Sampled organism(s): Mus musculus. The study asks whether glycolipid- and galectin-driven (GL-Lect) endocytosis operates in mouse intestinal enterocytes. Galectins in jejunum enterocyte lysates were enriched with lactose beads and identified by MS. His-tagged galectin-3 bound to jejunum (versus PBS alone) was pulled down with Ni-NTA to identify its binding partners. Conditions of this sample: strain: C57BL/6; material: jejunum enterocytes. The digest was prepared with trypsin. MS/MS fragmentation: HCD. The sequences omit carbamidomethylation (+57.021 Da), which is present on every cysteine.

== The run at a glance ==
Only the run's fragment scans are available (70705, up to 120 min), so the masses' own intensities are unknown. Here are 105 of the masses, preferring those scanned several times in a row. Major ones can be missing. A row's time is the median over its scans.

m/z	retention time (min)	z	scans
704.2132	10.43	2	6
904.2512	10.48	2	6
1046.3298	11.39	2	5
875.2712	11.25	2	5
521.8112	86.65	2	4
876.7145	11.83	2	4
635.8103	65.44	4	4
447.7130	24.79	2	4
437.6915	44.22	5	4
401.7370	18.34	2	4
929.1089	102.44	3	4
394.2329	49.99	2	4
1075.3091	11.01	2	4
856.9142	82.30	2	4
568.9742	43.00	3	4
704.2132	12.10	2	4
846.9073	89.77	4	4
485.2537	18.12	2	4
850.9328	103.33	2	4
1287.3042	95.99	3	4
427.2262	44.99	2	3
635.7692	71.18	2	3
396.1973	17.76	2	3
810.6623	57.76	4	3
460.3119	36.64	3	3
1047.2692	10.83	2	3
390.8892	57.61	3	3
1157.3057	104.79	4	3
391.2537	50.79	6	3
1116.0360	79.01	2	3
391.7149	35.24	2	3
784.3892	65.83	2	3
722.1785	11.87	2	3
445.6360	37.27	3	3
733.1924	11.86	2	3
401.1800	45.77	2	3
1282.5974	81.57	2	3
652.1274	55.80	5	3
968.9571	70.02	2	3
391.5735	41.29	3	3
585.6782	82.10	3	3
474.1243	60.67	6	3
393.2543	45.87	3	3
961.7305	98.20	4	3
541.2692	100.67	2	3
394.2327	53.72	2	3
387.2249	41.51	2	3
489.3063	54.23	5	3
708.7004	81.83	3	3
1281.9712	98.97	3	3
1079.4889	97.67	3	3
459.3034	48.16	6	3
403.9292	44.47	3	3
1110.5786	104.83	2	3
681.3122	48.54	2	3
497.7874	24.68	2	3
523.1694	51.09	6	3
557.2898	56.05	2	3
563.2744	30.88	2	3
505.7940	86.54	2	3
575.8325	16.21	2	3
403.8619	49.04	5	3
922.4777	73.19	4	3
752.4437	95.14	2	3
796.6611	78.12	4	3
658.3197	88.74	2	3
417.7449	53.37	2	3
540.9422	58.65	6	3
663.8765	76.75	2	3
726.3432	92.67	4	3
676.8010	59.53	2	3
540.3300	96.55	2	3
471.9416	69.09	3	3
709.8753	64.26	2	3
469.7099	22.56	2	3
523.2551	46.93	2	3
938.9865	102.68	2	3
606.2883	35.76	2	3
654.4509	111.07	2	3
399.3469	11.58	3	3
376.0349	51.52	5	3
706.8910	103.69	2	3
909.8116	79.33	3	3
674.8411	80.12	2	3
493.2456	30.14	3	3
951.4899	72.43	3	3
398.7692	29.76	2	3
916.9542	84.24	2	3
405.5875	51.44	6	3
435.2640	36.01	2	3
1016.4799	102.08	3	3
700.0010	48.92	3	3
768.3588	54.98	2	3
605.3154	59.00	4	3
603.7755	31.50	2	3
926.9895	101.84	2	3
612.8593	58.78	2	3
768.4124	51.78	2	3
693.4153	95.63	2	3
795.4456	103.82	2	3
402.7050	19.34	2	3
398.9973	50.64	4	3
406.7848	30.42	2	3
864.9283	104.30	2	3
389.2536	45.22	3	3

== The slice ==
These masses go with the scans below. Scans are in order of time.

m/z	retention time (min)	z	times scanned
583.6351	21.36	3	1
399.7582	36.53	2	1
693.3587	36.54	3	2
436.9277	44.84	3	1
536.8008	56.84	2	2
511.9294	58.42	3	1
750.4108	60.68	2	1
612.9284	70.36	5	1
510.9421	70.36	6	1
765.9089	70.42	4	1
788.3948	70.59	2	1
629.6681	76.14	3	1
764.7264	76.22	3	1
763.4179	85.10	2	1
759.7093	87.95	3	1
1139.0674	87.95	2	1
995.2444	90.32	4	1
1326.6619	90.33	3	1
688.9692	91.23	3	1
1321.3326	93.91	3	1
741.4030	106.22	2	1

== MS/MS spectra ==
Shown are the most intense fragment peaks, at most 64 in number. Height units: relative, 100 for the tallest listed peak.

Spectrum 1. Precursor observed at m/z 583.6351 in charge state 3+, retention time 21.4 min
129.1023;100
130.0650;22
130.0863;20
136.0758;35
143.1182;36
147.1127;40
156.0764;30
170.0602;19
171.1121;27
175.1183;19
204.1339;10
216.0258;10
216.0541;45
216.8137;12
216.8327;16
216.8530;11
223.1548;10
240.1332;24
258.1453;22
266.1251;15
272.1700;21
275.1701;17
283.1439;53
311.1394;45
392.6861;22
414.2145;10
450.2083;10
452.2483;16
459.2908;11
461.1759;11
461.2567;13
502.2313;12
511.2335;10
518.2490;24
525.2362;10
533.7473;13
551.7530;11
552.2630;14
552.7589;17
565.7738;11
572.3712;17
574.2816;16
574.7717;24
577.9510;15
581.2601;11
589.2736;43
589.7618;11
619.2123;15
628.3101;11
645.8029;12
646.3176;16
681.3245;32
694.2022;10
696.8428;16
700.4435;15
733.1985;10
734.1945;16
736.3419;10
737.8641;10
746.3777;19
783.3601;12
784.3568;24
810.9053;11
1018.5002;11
Fragment annotation: 147.1127 [y1]; 275.1701 [y2]; 459.2908 [y4]; 572.3712 [y5]; 700.4435 [y6]; 628.3101 [y11++]; 696.8428 [y12++]; 746.3777 [y13++]; 810.9053 [y14++]; 258.1453 [b2]; 525.2362 [b9++]; 589.2736 [b10++]; 645.8029 [b11++]; 681.3245 [b12++]; 737.8641 [b13++]; 129.1023 [y1-H2O]; 130.0863 [y1-NH3]; 240.1332 [b2-H2O]; 577.9510 [parent-NH3+++]
Putative peptide: KEVHDSESHQLALQK
Assignment confidence: very strong, 99%

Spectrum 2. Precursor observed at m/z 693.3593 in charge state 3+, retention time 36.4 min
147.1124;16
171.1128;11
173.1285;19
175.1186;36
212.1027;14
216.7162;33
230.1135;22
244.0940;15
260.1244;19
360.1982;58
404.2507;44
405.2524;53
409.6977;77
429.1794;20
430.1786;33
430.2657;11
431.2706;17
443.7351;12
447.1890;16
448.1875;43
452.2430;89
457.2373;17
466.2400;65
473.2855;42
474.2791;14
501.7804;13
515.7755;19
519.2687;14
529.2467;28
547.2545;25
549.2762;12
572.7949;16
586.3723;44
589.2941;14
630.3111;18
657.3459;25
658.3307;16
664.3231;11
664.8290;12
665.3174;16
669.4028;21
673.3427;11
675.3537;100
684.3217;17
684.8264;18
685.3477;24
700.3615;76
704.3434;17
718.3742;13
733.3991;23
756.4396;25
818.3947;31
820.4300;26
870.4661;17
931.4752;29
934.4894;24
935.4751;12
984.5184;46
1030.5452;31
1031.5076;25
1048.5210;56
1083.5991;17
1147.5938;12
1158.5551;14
Fragment annotation: 175.1186 [y1]; 360.1982 [y3]; 473.2855 [y4]; 586.3723 [y5]; 733.3991 [y6]; 820.4300 [y7]; 934.4894 [y8]; 1048.5210 [y9]; 1147.5938 [y10]; 230.1135 [b3]; 704.3434 [b7]; 818.3947 [b8]; 409.6977 [b8++]; 931.4752 [b9]; 466.2400 [b9++]; 1030.5452 [b10]; 515.7755 [b10++]; 572.7949 [b11++]; 673.3427 [b13++]; 669.4028 [y6-CH4SO]; 756.4396 [y7-CH4SO]; 984.5184 [y9-CH4SO]; 1031.5076 [y9-NH3]; 212.1027 [b3-H2O]; 549.2762 [b6-H2O]; 457.2373 [b9-H2O++]; 664.3231 [b13-H2O++]; 664.8290 [b13-NH3++]; 171.1128 [internal-IG]
Putative peptide: GATLSHHNIVNNSM[Oxidation]LIGQR
Assignment confidence: very strong, 99%

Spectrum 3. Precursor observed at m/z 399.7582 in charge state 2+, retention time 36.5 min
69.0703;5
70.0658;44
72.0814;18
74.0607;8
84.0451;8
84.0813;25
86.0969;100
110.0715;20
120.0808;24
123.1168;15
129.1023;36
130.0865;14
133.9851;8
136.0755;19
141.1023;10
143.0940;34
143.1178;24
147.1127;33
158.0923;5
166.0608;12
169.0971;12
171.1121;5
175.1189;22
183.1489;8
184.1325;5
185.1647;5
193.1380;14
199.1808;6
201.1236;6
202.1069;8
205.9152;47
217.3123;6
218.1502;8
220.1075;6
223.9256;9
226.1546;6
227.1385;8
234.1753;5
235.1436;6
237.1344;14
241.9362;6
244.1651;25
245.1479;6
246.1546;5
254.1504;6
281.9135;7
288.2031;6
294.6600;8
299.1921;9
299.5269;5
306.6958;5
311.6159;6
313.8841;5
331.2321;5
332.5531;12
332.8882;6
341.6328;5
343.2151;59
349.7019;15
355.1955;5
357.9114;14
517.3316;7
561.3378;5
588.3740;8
Fragment annotation: 147.1127 [y1]; 218.1502 [y2]; 331.2321 [y3]; 171.1121 [b1]; 355.1955 [b3]; 129.1023 [y1-H2O]; 130.0865 [y1-NH3]; 201.1236 [y2-NH3]; 143.1178 [a1]; 70.0658 [immonium P]; 84.0813 [immonium K-NH3]; 86.0969 [immonium L/I]
Putative peptide: [Acetyl]-KSPLLAK
Assignment confidence: very weak, 30%
Lower-ranked matches: K[Acetyl]SPLLAK - very weak, 10%

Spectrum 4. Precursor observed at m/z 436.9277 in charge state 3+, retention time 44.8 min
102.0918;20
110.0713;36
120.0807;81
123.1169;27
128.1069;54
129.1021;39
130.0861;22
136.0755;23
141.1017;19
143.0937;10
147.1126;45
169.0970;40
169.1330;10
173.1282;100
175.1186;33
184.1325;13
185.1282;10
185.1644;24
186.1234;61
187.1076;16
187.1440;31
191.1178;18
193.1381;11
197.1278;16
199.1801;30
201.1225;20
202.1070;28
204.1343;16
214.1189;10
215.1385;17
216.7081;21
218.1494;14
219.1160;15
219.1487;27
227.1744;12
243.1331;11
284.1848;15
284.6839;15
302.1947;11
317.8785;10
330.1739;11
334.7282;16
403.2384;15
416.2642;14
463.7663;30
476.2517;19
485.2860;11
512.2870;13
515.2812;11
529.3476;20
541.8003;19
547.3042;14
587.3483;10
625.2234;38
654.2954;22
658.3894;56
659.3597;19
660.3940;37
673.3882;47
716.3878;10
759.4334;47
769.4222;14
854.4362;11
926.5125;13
Fragment annotation: 147.1126 [y1]; 218.1494 [y2]; 512.2870 [y4]; 541.8003 [y9++]; 227.1744 [b2]; 129.1021 [y1-H2O]; 130.0861 [y1-NH3]; 201.1225 [y2-NH3]; 199.1801 [a2]; 120.0807 [immonium F]
Putative peptide: LISQQKVFFAK
Assignment confidence: strong, 90%

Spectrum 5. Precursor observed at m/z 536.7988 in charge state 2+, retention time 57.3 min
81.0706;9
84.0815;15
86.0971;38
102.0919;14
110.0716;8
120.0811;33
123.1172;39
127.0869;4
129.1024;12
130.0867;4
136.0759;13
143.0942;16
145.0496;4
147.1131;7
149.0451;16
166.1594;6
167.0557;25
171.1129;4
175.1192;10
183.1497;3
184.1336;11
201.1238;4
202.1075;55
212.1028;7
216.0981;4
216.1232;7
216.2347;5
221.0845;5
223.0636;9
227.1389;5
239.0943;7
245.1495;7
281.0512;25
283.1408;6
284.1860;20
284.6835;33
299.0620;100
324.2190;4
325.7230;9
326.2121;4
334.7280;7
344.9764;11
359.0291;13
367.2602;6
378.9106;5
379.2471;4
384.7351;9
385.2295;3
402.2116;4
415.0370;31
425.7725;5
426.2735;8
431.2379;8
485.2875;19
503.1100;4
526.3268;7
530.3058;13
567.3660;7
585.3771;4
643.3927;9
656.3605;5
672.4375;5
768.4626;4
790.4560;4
Fragment annotation: 175.1192 [y1]; 431.2379 [y4]; 530.3058 [y5]; 643.3927 [y6]; 790.4560 [y7]; 212.1028 [b2]; 283.1408 [b3]; 127.0869 [a1]; 86.0971 [immonium L/I]; 120.0811 [immonium F]
Putative peptide: [Delta:H(2)C(2)]-QGAFLVNAAR
Assignment confidence: moderate, 75%

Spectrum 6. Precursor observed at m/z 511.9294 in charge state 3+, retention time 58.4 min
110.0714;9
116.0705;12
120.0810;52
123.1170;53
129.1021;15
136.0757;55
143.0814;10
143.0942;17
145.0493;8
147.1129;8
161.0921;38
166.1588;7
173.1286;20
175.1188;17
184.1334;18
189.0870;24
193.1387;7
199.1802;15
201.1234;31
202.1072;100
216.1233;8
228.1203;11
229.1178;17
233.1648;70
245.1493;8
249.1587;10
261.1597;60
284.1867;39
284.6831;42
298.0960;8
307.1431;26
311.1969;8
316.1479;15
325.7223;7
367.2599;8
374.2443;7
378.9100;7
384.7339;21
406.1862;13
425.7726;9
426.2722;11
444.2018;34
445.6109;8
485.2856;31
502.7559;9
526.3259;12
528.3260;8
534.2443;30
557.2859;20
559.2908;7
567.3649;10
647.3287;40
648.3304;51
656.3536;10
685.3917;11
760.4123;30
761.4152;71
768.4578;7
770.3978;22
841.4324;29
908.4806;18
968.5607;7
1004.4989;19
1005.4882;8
Fragment annotation: 147.1129 [y1]; 307.1431 [y2]; 444.2018 [y3]; 557.2859 [y4]; 656.3536 [y5]; 770.3978 [y6]; 841.4324 [y7]; 1004.4989 [y8]; 502.7559 [y8++]; 559.2908 [y9++]; 189.0870 [b2]; 129.1021 [y1-H2O]; 161.0921 [a2]; 316.1479 [internal-SLD]; 110.0714 [immonium H]; 136.0757 [immonium Y]
Putative peptide: TSLDLYANVIHCK
Assignment confidence: very strong, 99%

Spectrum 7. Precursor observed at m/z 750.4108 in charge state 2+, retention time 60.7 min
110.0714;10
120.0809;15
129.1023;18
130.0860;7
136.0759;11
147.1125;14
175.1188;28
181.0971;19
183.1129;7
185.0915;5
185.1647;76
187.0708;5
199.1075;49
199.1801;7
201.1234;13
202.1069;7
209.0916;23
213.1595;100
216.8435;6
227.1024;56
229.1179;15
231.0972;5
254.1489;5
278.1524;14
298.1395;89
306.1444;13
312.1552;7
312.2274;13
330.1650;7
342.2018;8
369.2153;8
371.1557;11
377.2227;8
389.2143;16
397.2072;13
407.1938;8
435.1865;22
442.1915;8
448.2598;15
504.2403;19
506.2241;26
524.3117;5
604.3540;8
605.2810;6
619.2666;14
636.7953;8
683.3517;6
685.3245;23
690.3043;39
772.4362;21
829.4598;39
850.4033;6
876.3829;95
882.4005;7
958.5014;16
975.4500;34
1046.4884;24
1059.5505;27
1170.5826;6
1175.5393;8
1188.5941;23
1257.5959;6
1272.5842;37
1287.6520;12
Fragment annotation: 147.1125 [y1]; 278.1524 [y2]; 377.2227 [y3]; 448.2598 [y4]; 604.3540 [y6]; 772.4362 [y8]; 829.4598 [y9]; 958.5014 [y10]; 1059.5505 [y11]; 1188.5941 [y12]; 1287.6520 [y13]; 213.1595 [b2]; 312.2274 [b3]; 129.1023 [y1-H2O]; 130.0860 [y1-NH3]; 1170.5826 [y12-H2O]; 524.3117 [b5-H2O]; 185.1647 [a2]; 312.1552 [internal-VET-H2O]; 330.1650 [internal-VET]; 342.2018 [internal-LVE]
Putative peptide: VLVETEGPAGVAVMK
Assignment confidence: very strong, 99%
Likely also present: EPPEAVWADDVDR/2 at m/z 749.85, with 175.1188 [y1]; 227.1024 [b2]; 389.2143 [y3]; 504.2403 [y4]; 619.2666 [y5]; 690.3043 [y6]; 876.3829 [y7]; 975.4500 [y8]; 1046.4884 [y9]; 1175.5393 [y10]; 1272.5842 [y11]

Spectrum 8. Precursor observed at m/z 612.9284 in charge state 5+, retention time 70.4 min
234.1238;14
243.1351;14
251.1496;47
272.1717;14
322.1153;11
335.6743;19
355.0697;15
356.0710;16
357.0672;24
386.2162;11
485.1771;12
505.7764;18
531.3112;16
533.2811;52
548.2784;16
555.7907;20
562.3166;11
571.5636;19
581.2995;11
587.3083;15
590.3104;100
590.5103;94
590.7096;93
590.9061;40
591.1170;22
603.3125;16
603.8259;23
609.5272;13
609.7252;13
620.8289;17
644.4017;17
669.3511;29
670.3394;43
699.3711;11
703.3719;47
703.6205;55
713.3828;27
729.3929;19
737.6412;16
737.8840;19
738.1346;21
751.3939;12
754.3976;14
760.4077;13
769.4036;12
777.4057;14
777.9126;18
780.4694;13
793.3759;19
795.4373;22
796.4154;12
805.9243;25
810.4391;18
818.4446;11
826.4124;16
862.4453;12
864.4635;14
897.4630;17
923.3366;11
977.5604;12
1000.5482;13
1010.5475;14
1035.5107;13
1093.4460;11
Fragment annotation: 272.1717 [y2]; 386.2162 [y3]; 533.2811 [y4]; 670.3394 [y5]; 335.6743 [y5++]; 897.4630 [y7]; 1010.5475 [y8]; 505.7764 [y8++]; 620.8289 [y10++]; 713.3828 [y12++]; 777.4057 [y13++]; 805.9243 [y14++]; 590.3104 [y25^5]; 251.1496 [b2]; 555.7907 [b9++]; 669.3511 [b11++]; 754.3976 [b13++]; 818.4446 [b14++]; 603.8259 [b10-NH3++]; 609.5272 [parent-NH3^5]; 590.5103 [y25^5 isotope]; 590.7096 [y25^5 2nd isotope]; 590.9061 [y25^5 3rd isotope]; 609.7252 [parent-NH3^5 isotope]; 777.9126 [y13++ isotope]
Putative peptide: IHNDVDRFLINLGQGKETLNLHFNPR
Assignment confidence: very strong, 99%

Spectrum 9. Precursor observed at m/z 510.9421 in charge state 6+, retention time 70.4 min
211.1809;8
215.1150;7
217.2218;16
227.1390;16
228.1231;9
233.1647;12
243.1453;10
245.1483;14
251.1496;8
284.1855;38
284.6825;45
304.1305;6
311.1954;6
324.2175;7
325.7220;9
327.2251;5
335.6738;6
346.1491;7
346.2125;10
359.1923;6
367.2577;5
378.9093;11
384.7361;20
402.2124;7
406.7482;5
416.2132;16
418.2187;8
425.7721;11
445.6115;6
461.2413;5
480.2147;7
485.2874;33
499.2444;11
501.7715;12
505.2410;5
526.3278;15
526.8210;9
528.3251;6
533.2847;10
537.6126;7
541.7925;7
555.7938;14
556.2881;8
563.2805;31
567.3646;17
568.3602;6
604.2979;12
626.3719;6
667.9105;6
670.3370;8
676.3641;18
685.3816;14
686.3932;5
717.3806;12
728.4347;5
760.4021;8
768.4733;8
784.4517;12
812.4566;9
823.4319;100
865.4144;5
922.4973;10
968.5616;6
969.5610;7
The same neutral mass as scan 8, in a different charge state and at about the same time. Recurring here: scan 8's b2, b9++, y4, y5 and y5++.
Fragment annotation: 533.2847 [y4]; 670.3370 [y5]; 335.6738 [y5++]; 537.6126 [y14+++]; 251.1496 [b2]; 480.2147 [b4]; 499.2444 [b8++]; 555.7938 [b9++]; 676.3641 [y11-NH3++]; 717.3806 [b12-NH3++]
Putative peptide: IHNDVDRFLINLGQGKETLNLHFNPR
Assignment confidence: strong, 90%
Likely also present: VVFIFGPDK/2 at m/z 511.29, with 346.2125 [b3]; 359.1923 [y3]; 416.2132 [y4]; 563.2805 [y5]; 823.4319 [y7]; 922.4973 [y8]

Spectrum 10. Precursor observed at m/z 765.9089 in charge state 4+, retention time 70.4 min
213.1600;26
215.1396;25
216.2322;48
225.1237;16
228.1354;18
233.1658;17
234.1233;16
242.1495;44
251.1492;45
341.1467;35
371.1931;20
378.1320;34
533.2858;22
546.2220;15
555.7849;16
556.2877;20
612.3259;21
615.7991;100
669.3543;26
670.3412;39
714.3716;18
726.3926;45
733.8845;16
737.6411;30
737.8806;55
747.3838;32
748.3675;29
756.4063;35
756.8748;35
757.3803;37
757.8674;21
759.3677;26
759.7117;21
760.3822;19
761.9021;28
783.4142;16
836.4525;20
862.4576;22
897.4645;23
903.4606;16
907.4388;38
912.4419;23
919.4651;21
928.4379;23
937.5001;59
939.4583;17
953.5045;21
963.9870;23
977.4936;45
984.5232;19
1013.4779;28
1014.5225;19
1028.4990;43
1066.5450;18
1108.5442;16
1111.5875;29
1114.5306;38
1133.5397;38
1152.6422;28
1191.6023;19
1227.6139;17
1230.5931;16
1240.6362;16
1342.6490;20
The same neutral mass as scan 8, in a different charge state and at about the same time. The peaks in common include scan 8's b2, b9++, b11++, y4, y5 and y7.
Fragment annotation: 533.2858 [y4]; 670.3412 [y5]; 783.4142 [y6]; 897.4645 [y7]; 1111.5875 [y9]; 1240.6362 [y10]; 862.4576 [y15++]; 919.4651 [y16++]; 937.5001 [y24+++]; 251.1492 [b2]; 555.7849 [b9++]; 612.3259 [b10++]; 669.3543 [b11++]; 556.2877 [b9++ isotope]
Putative peptide: IHNDVDRFLINLGQGKETLNLHFNPR
Assignment confidence: strong, 90%

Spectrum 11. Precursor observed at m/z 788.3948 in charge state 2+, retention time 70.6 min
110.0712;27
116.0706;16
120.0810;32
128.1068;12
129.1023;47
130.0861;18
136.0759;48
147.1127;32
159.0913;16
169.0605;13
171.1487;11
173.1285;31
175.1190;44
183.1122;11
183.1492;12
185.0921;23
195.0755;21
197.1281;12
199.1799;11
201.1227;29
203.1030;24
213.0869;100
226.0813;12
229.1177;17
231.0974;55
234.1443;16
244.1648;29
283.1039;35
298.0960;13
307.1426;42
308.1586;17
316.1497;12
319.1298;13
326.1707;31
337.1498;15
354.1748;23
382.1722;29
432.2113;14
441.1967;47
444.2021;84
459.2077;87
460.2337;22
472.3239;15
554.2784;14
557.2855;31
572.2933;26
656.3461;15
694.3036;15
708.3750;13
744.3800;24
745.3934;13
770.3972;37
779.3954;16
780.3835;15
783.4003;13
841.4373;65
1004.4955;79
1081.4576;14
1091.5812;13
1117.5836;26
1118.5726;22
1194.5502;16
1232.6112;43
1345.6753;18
Relative to scan 6, the neutral mass is about 42.01 Da heavier. Shared peaks include that scan's y1, y2, y3, y4, y5, y6, y7 and y8. Moved by the same mass: scan 6's b2 to 231.0974.
Fragment annotation: 147.1127 [y1]; 307.1426 [y2]; 444.2021 [y3]; 557.2855 [y4]; 656.3461 [y5]; 770.3972 [y6]; 841.4373 [y7]; 1004.4955 [y8]; 1117.5836 [y9]; 1232.6112 [y10]; 231.0974 [b2]; 459.2077 [b4]; 572.2933 [b5]; 129.1023 [y1-H2O]; 130.0861 [y1-NH3]; 213.0869 [b2-H2O]; 326.1707 [b3-H2O]; 441.1967 [b4-H2O]; 554.2784 [b5-H2O]; 116.0706 [a1]; 203.1030 [a2]; 779.3954 [parent-H2O++]; 173.1285 [internal-SL-CO]; 183.1122 [internal-SL-H2O]; 201.1227 [internal-SL]; 229.1177 [internal-LD]; 298.0960 [internal-HC]; 316.1497 [internal-SLD]; 110.0712 [immonium H]; 136.0759 [immonium Y]
Putative peptide: [Acetyl]-TSLDLYANVIHCK
Assignment confidence: moderate, 80%

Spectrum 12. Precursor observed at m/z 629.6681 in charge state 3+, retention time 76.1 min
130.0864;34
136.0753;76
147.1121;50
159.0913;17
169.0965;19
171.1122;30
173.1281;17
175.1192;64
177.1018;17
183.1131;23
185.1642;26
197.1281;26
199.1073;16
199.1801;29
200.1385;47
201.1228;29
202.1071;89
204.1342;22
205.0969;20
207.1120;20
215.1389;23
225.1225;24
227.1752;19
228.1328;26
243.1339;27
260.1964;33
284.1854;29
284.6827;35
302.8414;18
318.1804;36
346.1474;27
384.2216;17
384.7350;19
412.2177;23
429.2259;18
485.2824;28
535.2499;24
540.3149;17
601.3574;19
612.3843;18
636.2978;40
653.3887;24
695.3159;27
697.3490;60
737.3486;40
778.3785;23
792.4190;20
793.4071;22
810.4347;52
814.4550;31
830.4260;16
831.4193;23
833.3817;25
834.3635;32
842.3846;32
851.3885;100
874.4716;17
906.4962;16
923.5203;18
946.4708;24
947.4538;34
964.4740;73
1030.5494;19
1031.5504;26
Fragment annotation: 147.1121 [y1]; 260.1964 [y2]; 535.2499 [y4]; 636.2978 [y5]; 737.3486 [y6]; 851.3885 [y7]; 964.4740 [y8]; 697.3490 [b6]; 810.4347 [b7]; 923.5203 [b8]; 130.0864 [y1-NH3]; 833.3817 [y7-H2O]; 834.3635 [y7-NH3]; 946.4708 [y8-H2O]; 947.4538 [y8-NH3]; 792.4190 [b7-H2O]; 793.4071 [b7-NH3]; 906.4962 [b8-NH3]; 243.1339 [a2]; 412.2177 [internal-PSNL]
Putative peptide: [Acetyl]-DLKPSNLLLNTTCDLK
Assignment confidence: strong, 85%

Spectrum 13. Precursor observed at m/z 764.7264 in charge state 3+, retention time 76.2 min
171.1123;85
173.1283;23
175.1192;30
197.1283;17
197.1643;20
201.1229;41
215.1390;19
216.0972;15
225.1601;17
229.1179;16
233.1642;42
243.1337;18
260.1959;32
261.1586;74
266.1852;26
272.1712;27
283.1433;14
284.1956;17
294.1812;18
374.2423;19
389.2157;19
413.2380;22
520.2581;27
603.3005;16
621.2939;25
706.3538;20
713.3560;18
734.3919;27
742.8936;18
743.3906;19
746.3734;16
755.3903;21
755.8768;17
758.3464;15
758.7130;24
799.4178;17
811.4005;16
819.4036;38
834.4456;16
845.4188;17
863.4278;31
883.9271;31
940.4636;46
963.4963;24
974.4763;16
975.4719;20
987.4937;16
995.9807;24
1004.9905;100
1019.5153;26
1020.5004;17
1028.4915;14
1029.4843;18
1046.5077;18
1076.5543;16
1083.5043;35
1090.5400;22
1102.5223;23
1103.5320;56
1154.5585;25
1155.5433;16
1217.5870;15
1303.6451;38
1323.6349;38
Fragment annotation: 260.1959 [y2]; 706.3538 [y6]; 834.4456 [y7]; 963.4963 [y8]; 1323.6349 [y11]; 819.4036 [y14++]; 883.9271 [y15++]; 940.4636 [y16++]; 1004.9905 [y17++]; 284.1956 [b2]; 413.2380 [b3]; 995.9807 [y17-H2O++]; 266.1852 [b2-H2O]; 758.7130 [parent-H2O+++]
Putative peptide: [Acetyl]-LKELESQVSCLEKETSELK
Assignment confidence: weak, 60%
Lower-ranked matches: LK[Acetyl]ELESQVSCLEKETSELK - very weak, 25%

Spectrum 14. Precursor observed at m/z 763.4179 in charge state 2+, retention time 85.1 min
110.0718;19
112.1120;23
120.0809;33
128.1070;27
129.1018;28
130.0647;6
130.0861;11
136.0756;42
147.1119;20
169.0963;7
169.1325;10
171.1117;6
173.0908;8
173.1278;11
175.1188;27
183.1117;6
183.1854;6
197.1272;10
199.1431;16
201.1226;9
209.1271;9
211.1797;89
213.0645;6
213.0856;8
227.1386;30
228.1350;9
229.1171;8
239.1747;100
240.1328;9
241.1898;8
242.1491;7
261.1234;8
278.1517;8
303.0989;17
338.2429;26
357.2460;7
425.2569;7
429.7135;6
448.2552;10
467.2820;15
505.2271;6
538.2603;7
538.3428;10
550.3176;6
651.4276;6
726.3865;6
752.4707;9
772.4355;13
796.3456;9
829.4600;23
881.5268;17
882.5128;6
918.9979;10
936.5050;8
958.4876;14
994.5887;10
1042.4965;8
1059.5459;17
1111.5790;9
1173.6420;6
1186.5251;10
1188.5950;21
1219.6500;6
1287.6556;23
Against scan 7, the neutral mass is about 26.01 Da heavier. Recurring here: scan 7's y2, y4, y8, y9, y10, y11, y12 and y13. Shifted by that mass: that scan's b2 to 239.1747, b3 to 338.2429.
Fragment annotation: 147.1119 [y1]; 278.1517 [y2]; 448.2552 [y4]; 772.4355 [y8]; 829.4600 [y9]; 958.4876 [y10]; 1059.5459 [y11]; 1188.5950 [y12]; 1287.6556 [y13]; 239.1747 [b2]; 338.2429 [b3]; 467.2820 [b4]; 129.1018 [y1-H2O]; 130.0861 [y1-NH3]; 261.1234 [y2-NH3]; 550.3176 [b5-H2O]; 211.1797 [a2]; 169.0963 [internal-PA]; 171.1117 [internal-VA]; 201.1226 [internal-VE-CO]; 228.1350 [internal-AGV]; 229.1171 [internal-VE]
Putative peptide: [Delta:H(2)C(2)]-VLVETEGPAGVAVMK
Assignment confidence: moderate, 80%

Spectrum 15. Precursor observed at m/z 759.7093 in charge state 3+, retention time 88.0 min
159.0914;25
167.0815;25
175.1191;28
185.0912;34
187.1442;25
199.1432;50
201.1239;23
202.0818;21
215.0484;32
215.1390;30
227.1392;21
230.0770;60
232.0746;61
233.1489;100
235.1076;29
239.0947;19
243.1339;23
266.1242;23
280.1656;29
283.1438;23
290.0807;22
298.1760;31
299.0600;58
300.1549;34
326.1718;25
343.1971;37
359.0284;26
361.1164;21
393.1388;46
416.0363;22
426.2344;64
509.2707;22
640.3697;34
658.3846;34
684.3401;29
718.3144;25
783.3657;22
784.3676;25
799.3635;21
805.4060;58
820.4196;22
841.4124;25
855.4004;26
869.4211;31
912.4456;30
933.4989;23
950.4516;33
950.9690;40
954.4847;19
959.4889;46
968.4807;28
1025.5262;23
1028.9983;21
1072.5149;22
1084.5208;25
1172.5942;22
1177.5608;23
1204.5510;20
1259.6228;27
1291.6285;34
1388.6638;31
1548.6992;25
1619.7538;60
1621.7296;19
Fragment annotation: 233.1489 [y2]; 232.0746 [b2]; 361.1164 [b3]; 718.3144 [b12++]; 1548.6992 [b13]; 1619.7538 [b14]; 215.1390 [y2-H2O]; 343.1971 [y3-H2O]; 640.3697 [y6-H2O]; 950.4516 [b17-NH3++]; 280.1656 [internal-PSL-H2O]; 298.1760 [internal-PSL]; 300.1549 [internal-DLA]; 426.2344 [internal-PSLQ]
Putative peptide: ACESFLLDNRNDLAPSLQTL
Assignment confidence: strong, 90%

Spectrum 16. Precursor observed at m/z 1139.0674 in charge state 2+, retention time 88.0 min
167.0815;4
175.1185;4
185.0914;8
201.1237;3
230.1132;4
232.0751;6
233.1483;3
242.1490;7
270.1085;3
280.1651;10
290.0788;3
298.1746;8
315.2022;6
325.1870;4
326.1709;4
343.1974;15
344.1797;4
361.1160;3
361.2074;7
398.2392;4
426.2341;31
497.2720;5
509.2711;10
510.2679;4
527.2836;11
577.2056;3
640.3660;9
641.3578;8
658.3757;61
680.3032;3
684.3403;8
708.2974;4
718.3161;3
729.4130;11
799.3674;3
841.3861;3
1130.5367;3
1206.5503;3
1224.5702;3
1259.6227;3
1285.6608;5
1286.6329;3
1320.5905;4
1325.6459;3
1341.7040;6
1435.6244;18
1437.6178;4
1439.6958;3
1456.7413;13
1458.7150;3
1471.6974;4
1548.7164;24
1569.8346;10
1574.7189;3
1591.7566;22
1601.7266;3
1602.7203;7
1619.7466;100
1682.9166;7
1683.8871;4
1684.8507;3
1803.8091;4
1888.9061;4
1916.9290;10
The same neutral mass as scan 15, at another charge and at about the same time. The peaks in common include that scan's b2, b3, b12++, b13, b14 and y2.
Fragment annotation: 233.1483 [y2]; 361.2074 [y3]; 658.3757 [y6]; 729.4130 [y7]; 1341.7040 [y12]; 1456.7413 [y13]; 1569.8346 [y14]; 1682.9166 [y15]; 232.0751 [b2]; 361.1160 [b3]; 708.2974 [b6]; 1206.5503 [b10]; 1320.5905 [b11]; 1435.6244 [b12]; 718.3161 [b12++]; 1548.7164 [b13]; 1619.7466 [b14]; 1803.8091 [b16]; 1916.9290 [b17]; 343.1974 [y3-H2O]; 344.1797 [y3-NH3]; 640.3660 [y6-H2O]; 641.3578 [y6-NH3]; 1439.6958 [y13-NH3]; 577.2056 [b5-H2O]; 1601.7266 [b14-H2O]; 1602.7203 [b14-NH3]; 680.3032 [a6]; 1591.7566 [a14]; 1130.5367 [parent-NH3++]; 167.0815 [internal-PS-H2O]; 185.0914 [internal-PS]; 201.1237 [internal-SL]; 230.1132 [internal-QT]; 242.1490 [internal-LQ]; 280.1651 [internal-PSL-H2O]; 290.0788 [internal-CE]; 298.1746 [internal-PSL]; 426.2341 [internal-PSLQ]; 527.2836 [internal-PSLQT]
Putative peptide: ACESFLLDNRNDLAPSLQTL
Assignment confidence: very strong, 99%

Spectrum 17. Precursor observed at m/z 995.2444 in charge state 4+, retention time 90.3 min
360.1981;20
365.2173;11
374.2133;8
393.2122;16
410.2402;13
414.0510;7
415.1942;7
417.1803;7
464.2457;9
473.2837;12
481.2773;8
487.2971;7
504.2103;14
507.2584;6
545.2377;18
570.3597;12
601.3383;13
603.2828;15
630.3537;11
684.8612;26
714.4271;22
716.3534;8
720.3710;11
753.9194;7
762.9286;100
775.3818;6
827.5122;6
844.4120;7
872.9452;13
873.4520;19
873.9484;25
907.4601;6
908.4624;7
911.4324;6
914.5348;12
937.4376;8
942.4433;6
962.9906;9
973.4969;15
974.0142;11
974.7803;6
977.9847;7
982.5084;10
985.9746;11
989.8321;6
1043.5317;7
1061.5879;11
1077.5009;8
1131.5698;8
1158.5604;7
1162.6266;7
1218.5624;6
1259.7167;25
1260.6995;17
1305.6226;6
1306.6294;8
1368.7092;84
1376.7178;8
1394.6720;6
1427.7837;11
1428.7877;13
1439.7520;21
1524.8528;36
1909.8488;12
Fragment annotation: 360.1981 [y3]; 473.2837 [y4]; 601.3383 [y5]; 714.4271 [y6]; 827.5122 [y7]; 914.5348 [y8]; 1259.7167 [y11]; 630.3537 [y11++]; 1427.7837 [y13]; 1524.8528 [y14]; 762.9286 [y14++]; 973.4969 [y26+++]; 504.2103 [b4]; 603.2828 [b5]; 716.3534 [b6]; 844.4120 [b7]; 1909.8488 [b16]; 1077.5009 [b18++]; 753.9194 [y14-H2O++]; 1218.5624 [b21-H2O++]; 415.1942 [internal-WEV]; 417.1803 [internal-PM[Oxidation]TA]; 545.2377 [internal-PM[Oxidation]TAQ]; 1428.7877 [y13 isotope]
Putative peptide: STWEVIQESEDFKQTTPM[Oxidation]TAQPPAPTFSLLQIGQR
Assignment confidence: strong, 90%

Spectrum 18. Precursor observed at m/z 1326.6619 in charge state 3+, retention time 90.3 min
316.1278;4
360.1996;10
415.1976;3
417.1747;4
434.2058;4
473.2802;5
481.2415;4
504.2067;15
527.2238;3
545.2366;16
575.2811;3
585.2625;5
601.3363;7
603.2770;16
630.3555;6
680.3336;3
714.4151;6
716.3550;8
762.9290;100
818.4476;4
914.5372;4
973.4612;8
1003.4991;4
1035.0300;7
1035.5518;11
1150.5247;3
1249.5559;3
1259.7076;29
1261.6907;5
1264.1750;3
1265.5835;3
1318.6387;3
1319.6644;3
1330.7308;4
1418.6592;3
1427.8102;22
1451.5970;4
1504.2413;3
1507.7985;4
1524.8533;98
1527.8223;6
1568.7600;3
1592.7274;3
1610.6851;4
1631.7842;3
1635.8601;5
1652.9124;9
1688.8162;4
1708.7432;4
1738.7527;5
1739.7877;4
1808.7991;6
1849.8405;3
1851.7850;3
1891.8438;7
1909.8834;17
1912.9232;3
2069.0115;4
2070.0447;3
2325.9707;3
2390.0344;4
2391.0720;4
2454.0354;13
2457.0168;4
Same neutral mass as scan 17, in a different charge state and at about the same time. Recurring here: scan 17's y5, y6, y8, y11, y11++, y13, y14 and y14++.
Fragment annotation: 360.1996 [y3]; 473.2802 [y4]; 601.3363 [y5]; 714.4151 [y6]; 914.5372 [y8]; 1259.7076 [y11]; 630.3555 [y11++]; 1330.7308 [y12]; 1427.8102 [y13]; 1524.8533 [y14]; 762.9290 [y14++]; 1652.9124 [y15]; 1035.0300 [y19++]; 1264.1750 [y23++]; 1631.7842 [y29++]; 504.2067 [b4]; 603.2770 [b5]; 716.3550 [b6]; 973.4612 [b8]; 1808.7991 [b15]; 1909.8834 [b16]; 1507.7985 [y14-NH3]; 1635.8601 [y15-NH3]; 818.4476 [y15-NH3++]; 585.2625 [b5-H2O]; 1891.8438 [b16-H2O]; 575.2811 [a5]; 316.1278 [internal-WE]; 415.1976 [internal-WEV]; 417.1747 [internal-TWE]; 545.2366 [internal-PM[Oxidation]TAQ]
Putative peptide: STWEVIQESEDFKQTTPM[Oxidation]TAQPPAPTFSLLQIGQR
Assignment confidence: very strong, 99%

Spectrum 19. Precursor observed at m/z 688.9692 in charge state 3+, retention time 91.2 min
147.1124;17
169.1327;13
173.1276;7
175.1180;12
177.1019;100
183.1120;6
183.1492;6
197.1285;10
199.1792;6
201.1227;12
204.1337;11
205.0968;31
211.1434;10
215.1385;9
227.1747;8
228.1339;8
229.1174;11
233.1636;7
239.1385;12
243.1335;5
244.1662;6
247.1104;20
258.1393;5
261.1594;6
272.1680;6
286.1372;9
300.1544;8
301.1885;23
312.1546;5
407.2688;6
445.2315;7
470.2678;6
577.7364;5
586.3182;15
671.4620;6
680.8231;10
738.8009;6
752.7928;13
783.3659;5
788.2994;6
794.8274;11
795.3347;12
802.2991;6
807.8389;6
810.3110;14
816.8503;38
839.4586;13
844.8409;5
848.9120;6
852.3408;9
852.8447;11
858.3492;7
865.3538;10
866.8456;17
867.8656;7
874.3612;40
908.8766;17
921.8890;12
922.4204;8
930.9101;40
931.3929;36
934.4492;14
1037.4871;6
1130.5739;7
Fragment annotation: 147.1124 [y1]; 204.1337 [y2]; 301.1885 [y3]; 586.3182 [y6]; 738.8009 [y12++]; 816.8503 [y14++]; 874.3612 [y15++]; 930.9101 [y16++]; 205.0968 [b2]; 807.8389 [y14-H2O++]; 865.3538 [y15-H2O++]; 921.8890 [y16-H2O++]; 177.1019 [a2]; 201.1227 [internal-LD-CO]; 229.1174 [internal-LD]; 233.1636 [internal-FL-CO]; 261.1594 [internal-FL]; 286.1372 [internal-LDG]
Putative peptide: GFLDGVYSFEYYPSTPGK and a calcium ion in place of two protons (+37.947 Da), position not fixed by the fragments
Assignment confidence: weak, 40%

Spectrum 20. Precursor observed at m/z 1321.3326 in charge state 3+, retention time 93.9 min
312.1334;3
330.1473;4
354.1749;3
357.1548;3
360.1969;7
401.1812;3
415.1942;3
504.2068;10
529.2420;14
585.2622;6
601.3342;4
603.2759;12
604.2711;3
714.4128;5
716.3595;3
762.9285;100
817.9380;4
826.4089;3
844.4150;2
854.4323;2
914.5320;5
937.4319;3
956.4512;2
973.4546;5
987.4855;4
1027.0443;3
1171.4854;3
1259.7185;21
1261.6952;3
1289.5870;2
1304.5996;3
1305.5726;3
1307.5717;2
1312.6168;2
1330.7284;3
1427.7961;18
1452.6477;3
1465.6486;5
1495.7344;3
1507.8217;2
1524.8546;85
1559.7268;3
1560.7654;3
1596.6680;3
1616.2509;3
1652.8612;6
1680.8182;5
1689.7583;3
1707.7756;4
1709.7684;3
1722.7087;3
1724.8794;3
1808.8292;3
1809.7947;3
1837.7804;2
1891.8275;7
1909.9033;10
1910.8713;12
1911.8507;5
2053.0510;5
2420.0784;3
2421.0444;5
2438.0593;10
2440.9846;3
Relative to scan 17, this peptide measures about 15.97 Da lighter. Recurring here: scan 17's b7, y3, y5, y8, y11, y13, y14 and y14++.
Fragment annotation: 360.1969 [y3]; 601.3342 [y5]; 914.5320 [y8]; 1259.7185 [y11]; 1330.7284 [y12]; 1427.7961 [y13]; 1524.8546 [y14]; 762.9285 [y14++]; 1027.0443 [y19++]; 504.2068 [b4]; 603.2759 [b5]; 716.3595 [b6]; 844.4150 [b7]; 973.4546 [b8]; 1707.7756 [b14]; 1808.8292 [b15]; 1507.8217 [y14-NH3]; 357.1548 [b3-H2O]; 585.2622 [b5-H2O]; 826.4089 [b7-H2O]; 1689.7583 [b14-H2O]; 2420.0784 [b21-H2O]; 1559.7268 [b28-NH3++]; 1616.2509 [b29-NH3++]; 330.1473 [internal-TPM]; 401.1812 [internal-PMTA]; 415.1942 [internal-WEV]; 529.2420 [internal-PMTAQ]
Putative peptide: STWEVIQESEDFKQTTPMTAQPPAPTFSLLQIGQR
Assignment confidence: strong, 90%

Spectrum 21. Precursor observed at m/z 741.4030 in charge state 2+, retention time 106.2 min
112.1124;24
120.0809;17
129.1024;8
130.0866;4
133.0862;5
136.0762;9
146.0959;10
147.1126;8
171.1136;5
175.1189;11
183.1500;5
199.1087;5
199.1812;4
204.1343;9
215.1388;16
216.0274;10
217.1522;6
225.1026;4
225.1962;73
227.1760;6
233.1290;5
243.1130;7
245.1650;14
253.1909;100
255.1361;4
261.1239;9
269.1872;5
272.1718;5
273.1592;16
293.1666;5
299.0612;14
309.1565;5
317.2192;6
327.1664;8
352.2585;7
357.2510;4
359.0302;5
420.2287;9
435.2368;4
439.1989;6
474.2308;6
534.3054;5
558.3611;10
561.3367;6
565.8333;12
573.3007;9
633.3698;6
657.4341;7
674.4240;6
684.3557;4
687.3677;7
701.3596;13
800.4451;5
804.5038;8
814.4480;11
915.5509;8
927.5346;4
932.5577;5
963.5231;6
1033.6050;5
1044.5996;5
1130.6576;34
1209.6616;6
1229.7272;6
Fragment annotation: 147.1126 [y1]; 357.2510 [y3]; 687.3677 [y7]; 800.4451 [y8]; 963.5231 [y9]; 1209.6616 [y11]; 273.1592 [b2]; 420.2287 [b3]; 129.1024 [y1-H2O]; 130.0866 [y1-NH3]; 245.1650 [a2]; 120.0809 [immonium F]; 136.0762 [immonium Y]
Putative peptide: [Delta:H(2)C(2)]-VFFVYIGGESPLK
Assignment confidence: moderate, 70%

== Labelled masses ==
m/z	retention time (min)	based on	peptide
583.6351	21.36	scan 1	KEVHDSESHQLALQK
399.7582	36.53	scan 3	[Acetyl]-KSPLLAK (only a guess)
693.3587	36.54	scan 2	GATLSHHNIVNNSM[Oxidation]LIGQR
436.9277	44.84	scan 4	LISQQKVFFAK
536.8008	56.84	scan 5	[Delta:H(2)C(2)]-QGAFLVNAAR (uncertain)
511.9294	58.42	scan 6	TSLDLYANVIHCK
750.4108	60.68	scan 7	VLVETEGPAGVAVMK
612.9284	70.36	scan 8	IHNDVDRFLINLGQGKETLNLHFNPR
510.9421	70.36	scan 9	IHNDVDRFLINLGQGKETLNLHFNPR
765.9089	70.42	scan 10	IHNDVDRFLINLGQGKETLNLHFNPR
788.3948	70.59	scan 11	[Acetyl]-TSLDLYANVIHCK (uncertain)
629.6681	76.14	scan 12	[Acetyl]-DLKPSNLLLNTTCDLK
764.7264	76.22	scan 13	[Acetyl]-LKELESQVSCLEKETSELK (site uncertain)
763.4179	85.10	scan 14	[Delta:H(2)C(2)]-VLVETEGPAGVAVMK (uncertain)
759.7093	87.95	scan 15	ACESFLLDNRNDLAPSLQTL
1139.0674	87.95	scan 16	ACESFLLDNRNDLAPSLQTL
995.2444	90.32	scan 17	STWEVIQESEDFKQTTPM[Oxidation]TAQPPAPTFSLLQIGQR
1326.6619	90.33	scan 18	STWEVIQESEDFKQTTPM[Oxidation]TAQPPAPTFSLLQIGQR
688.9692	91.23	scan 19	GFLDGVYSFEYYPSTPGK with a calcium ion in place of two protons (+37.947 Da) (unlocalised) (only a guess)
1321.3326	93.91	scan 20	STWEVIQESEDFKQTTPMTAQPPAPTFSLLQIGQR
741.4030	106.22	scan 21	[Delta:H(2)C(2)]-VFFVYIGGESPLK (uncertain)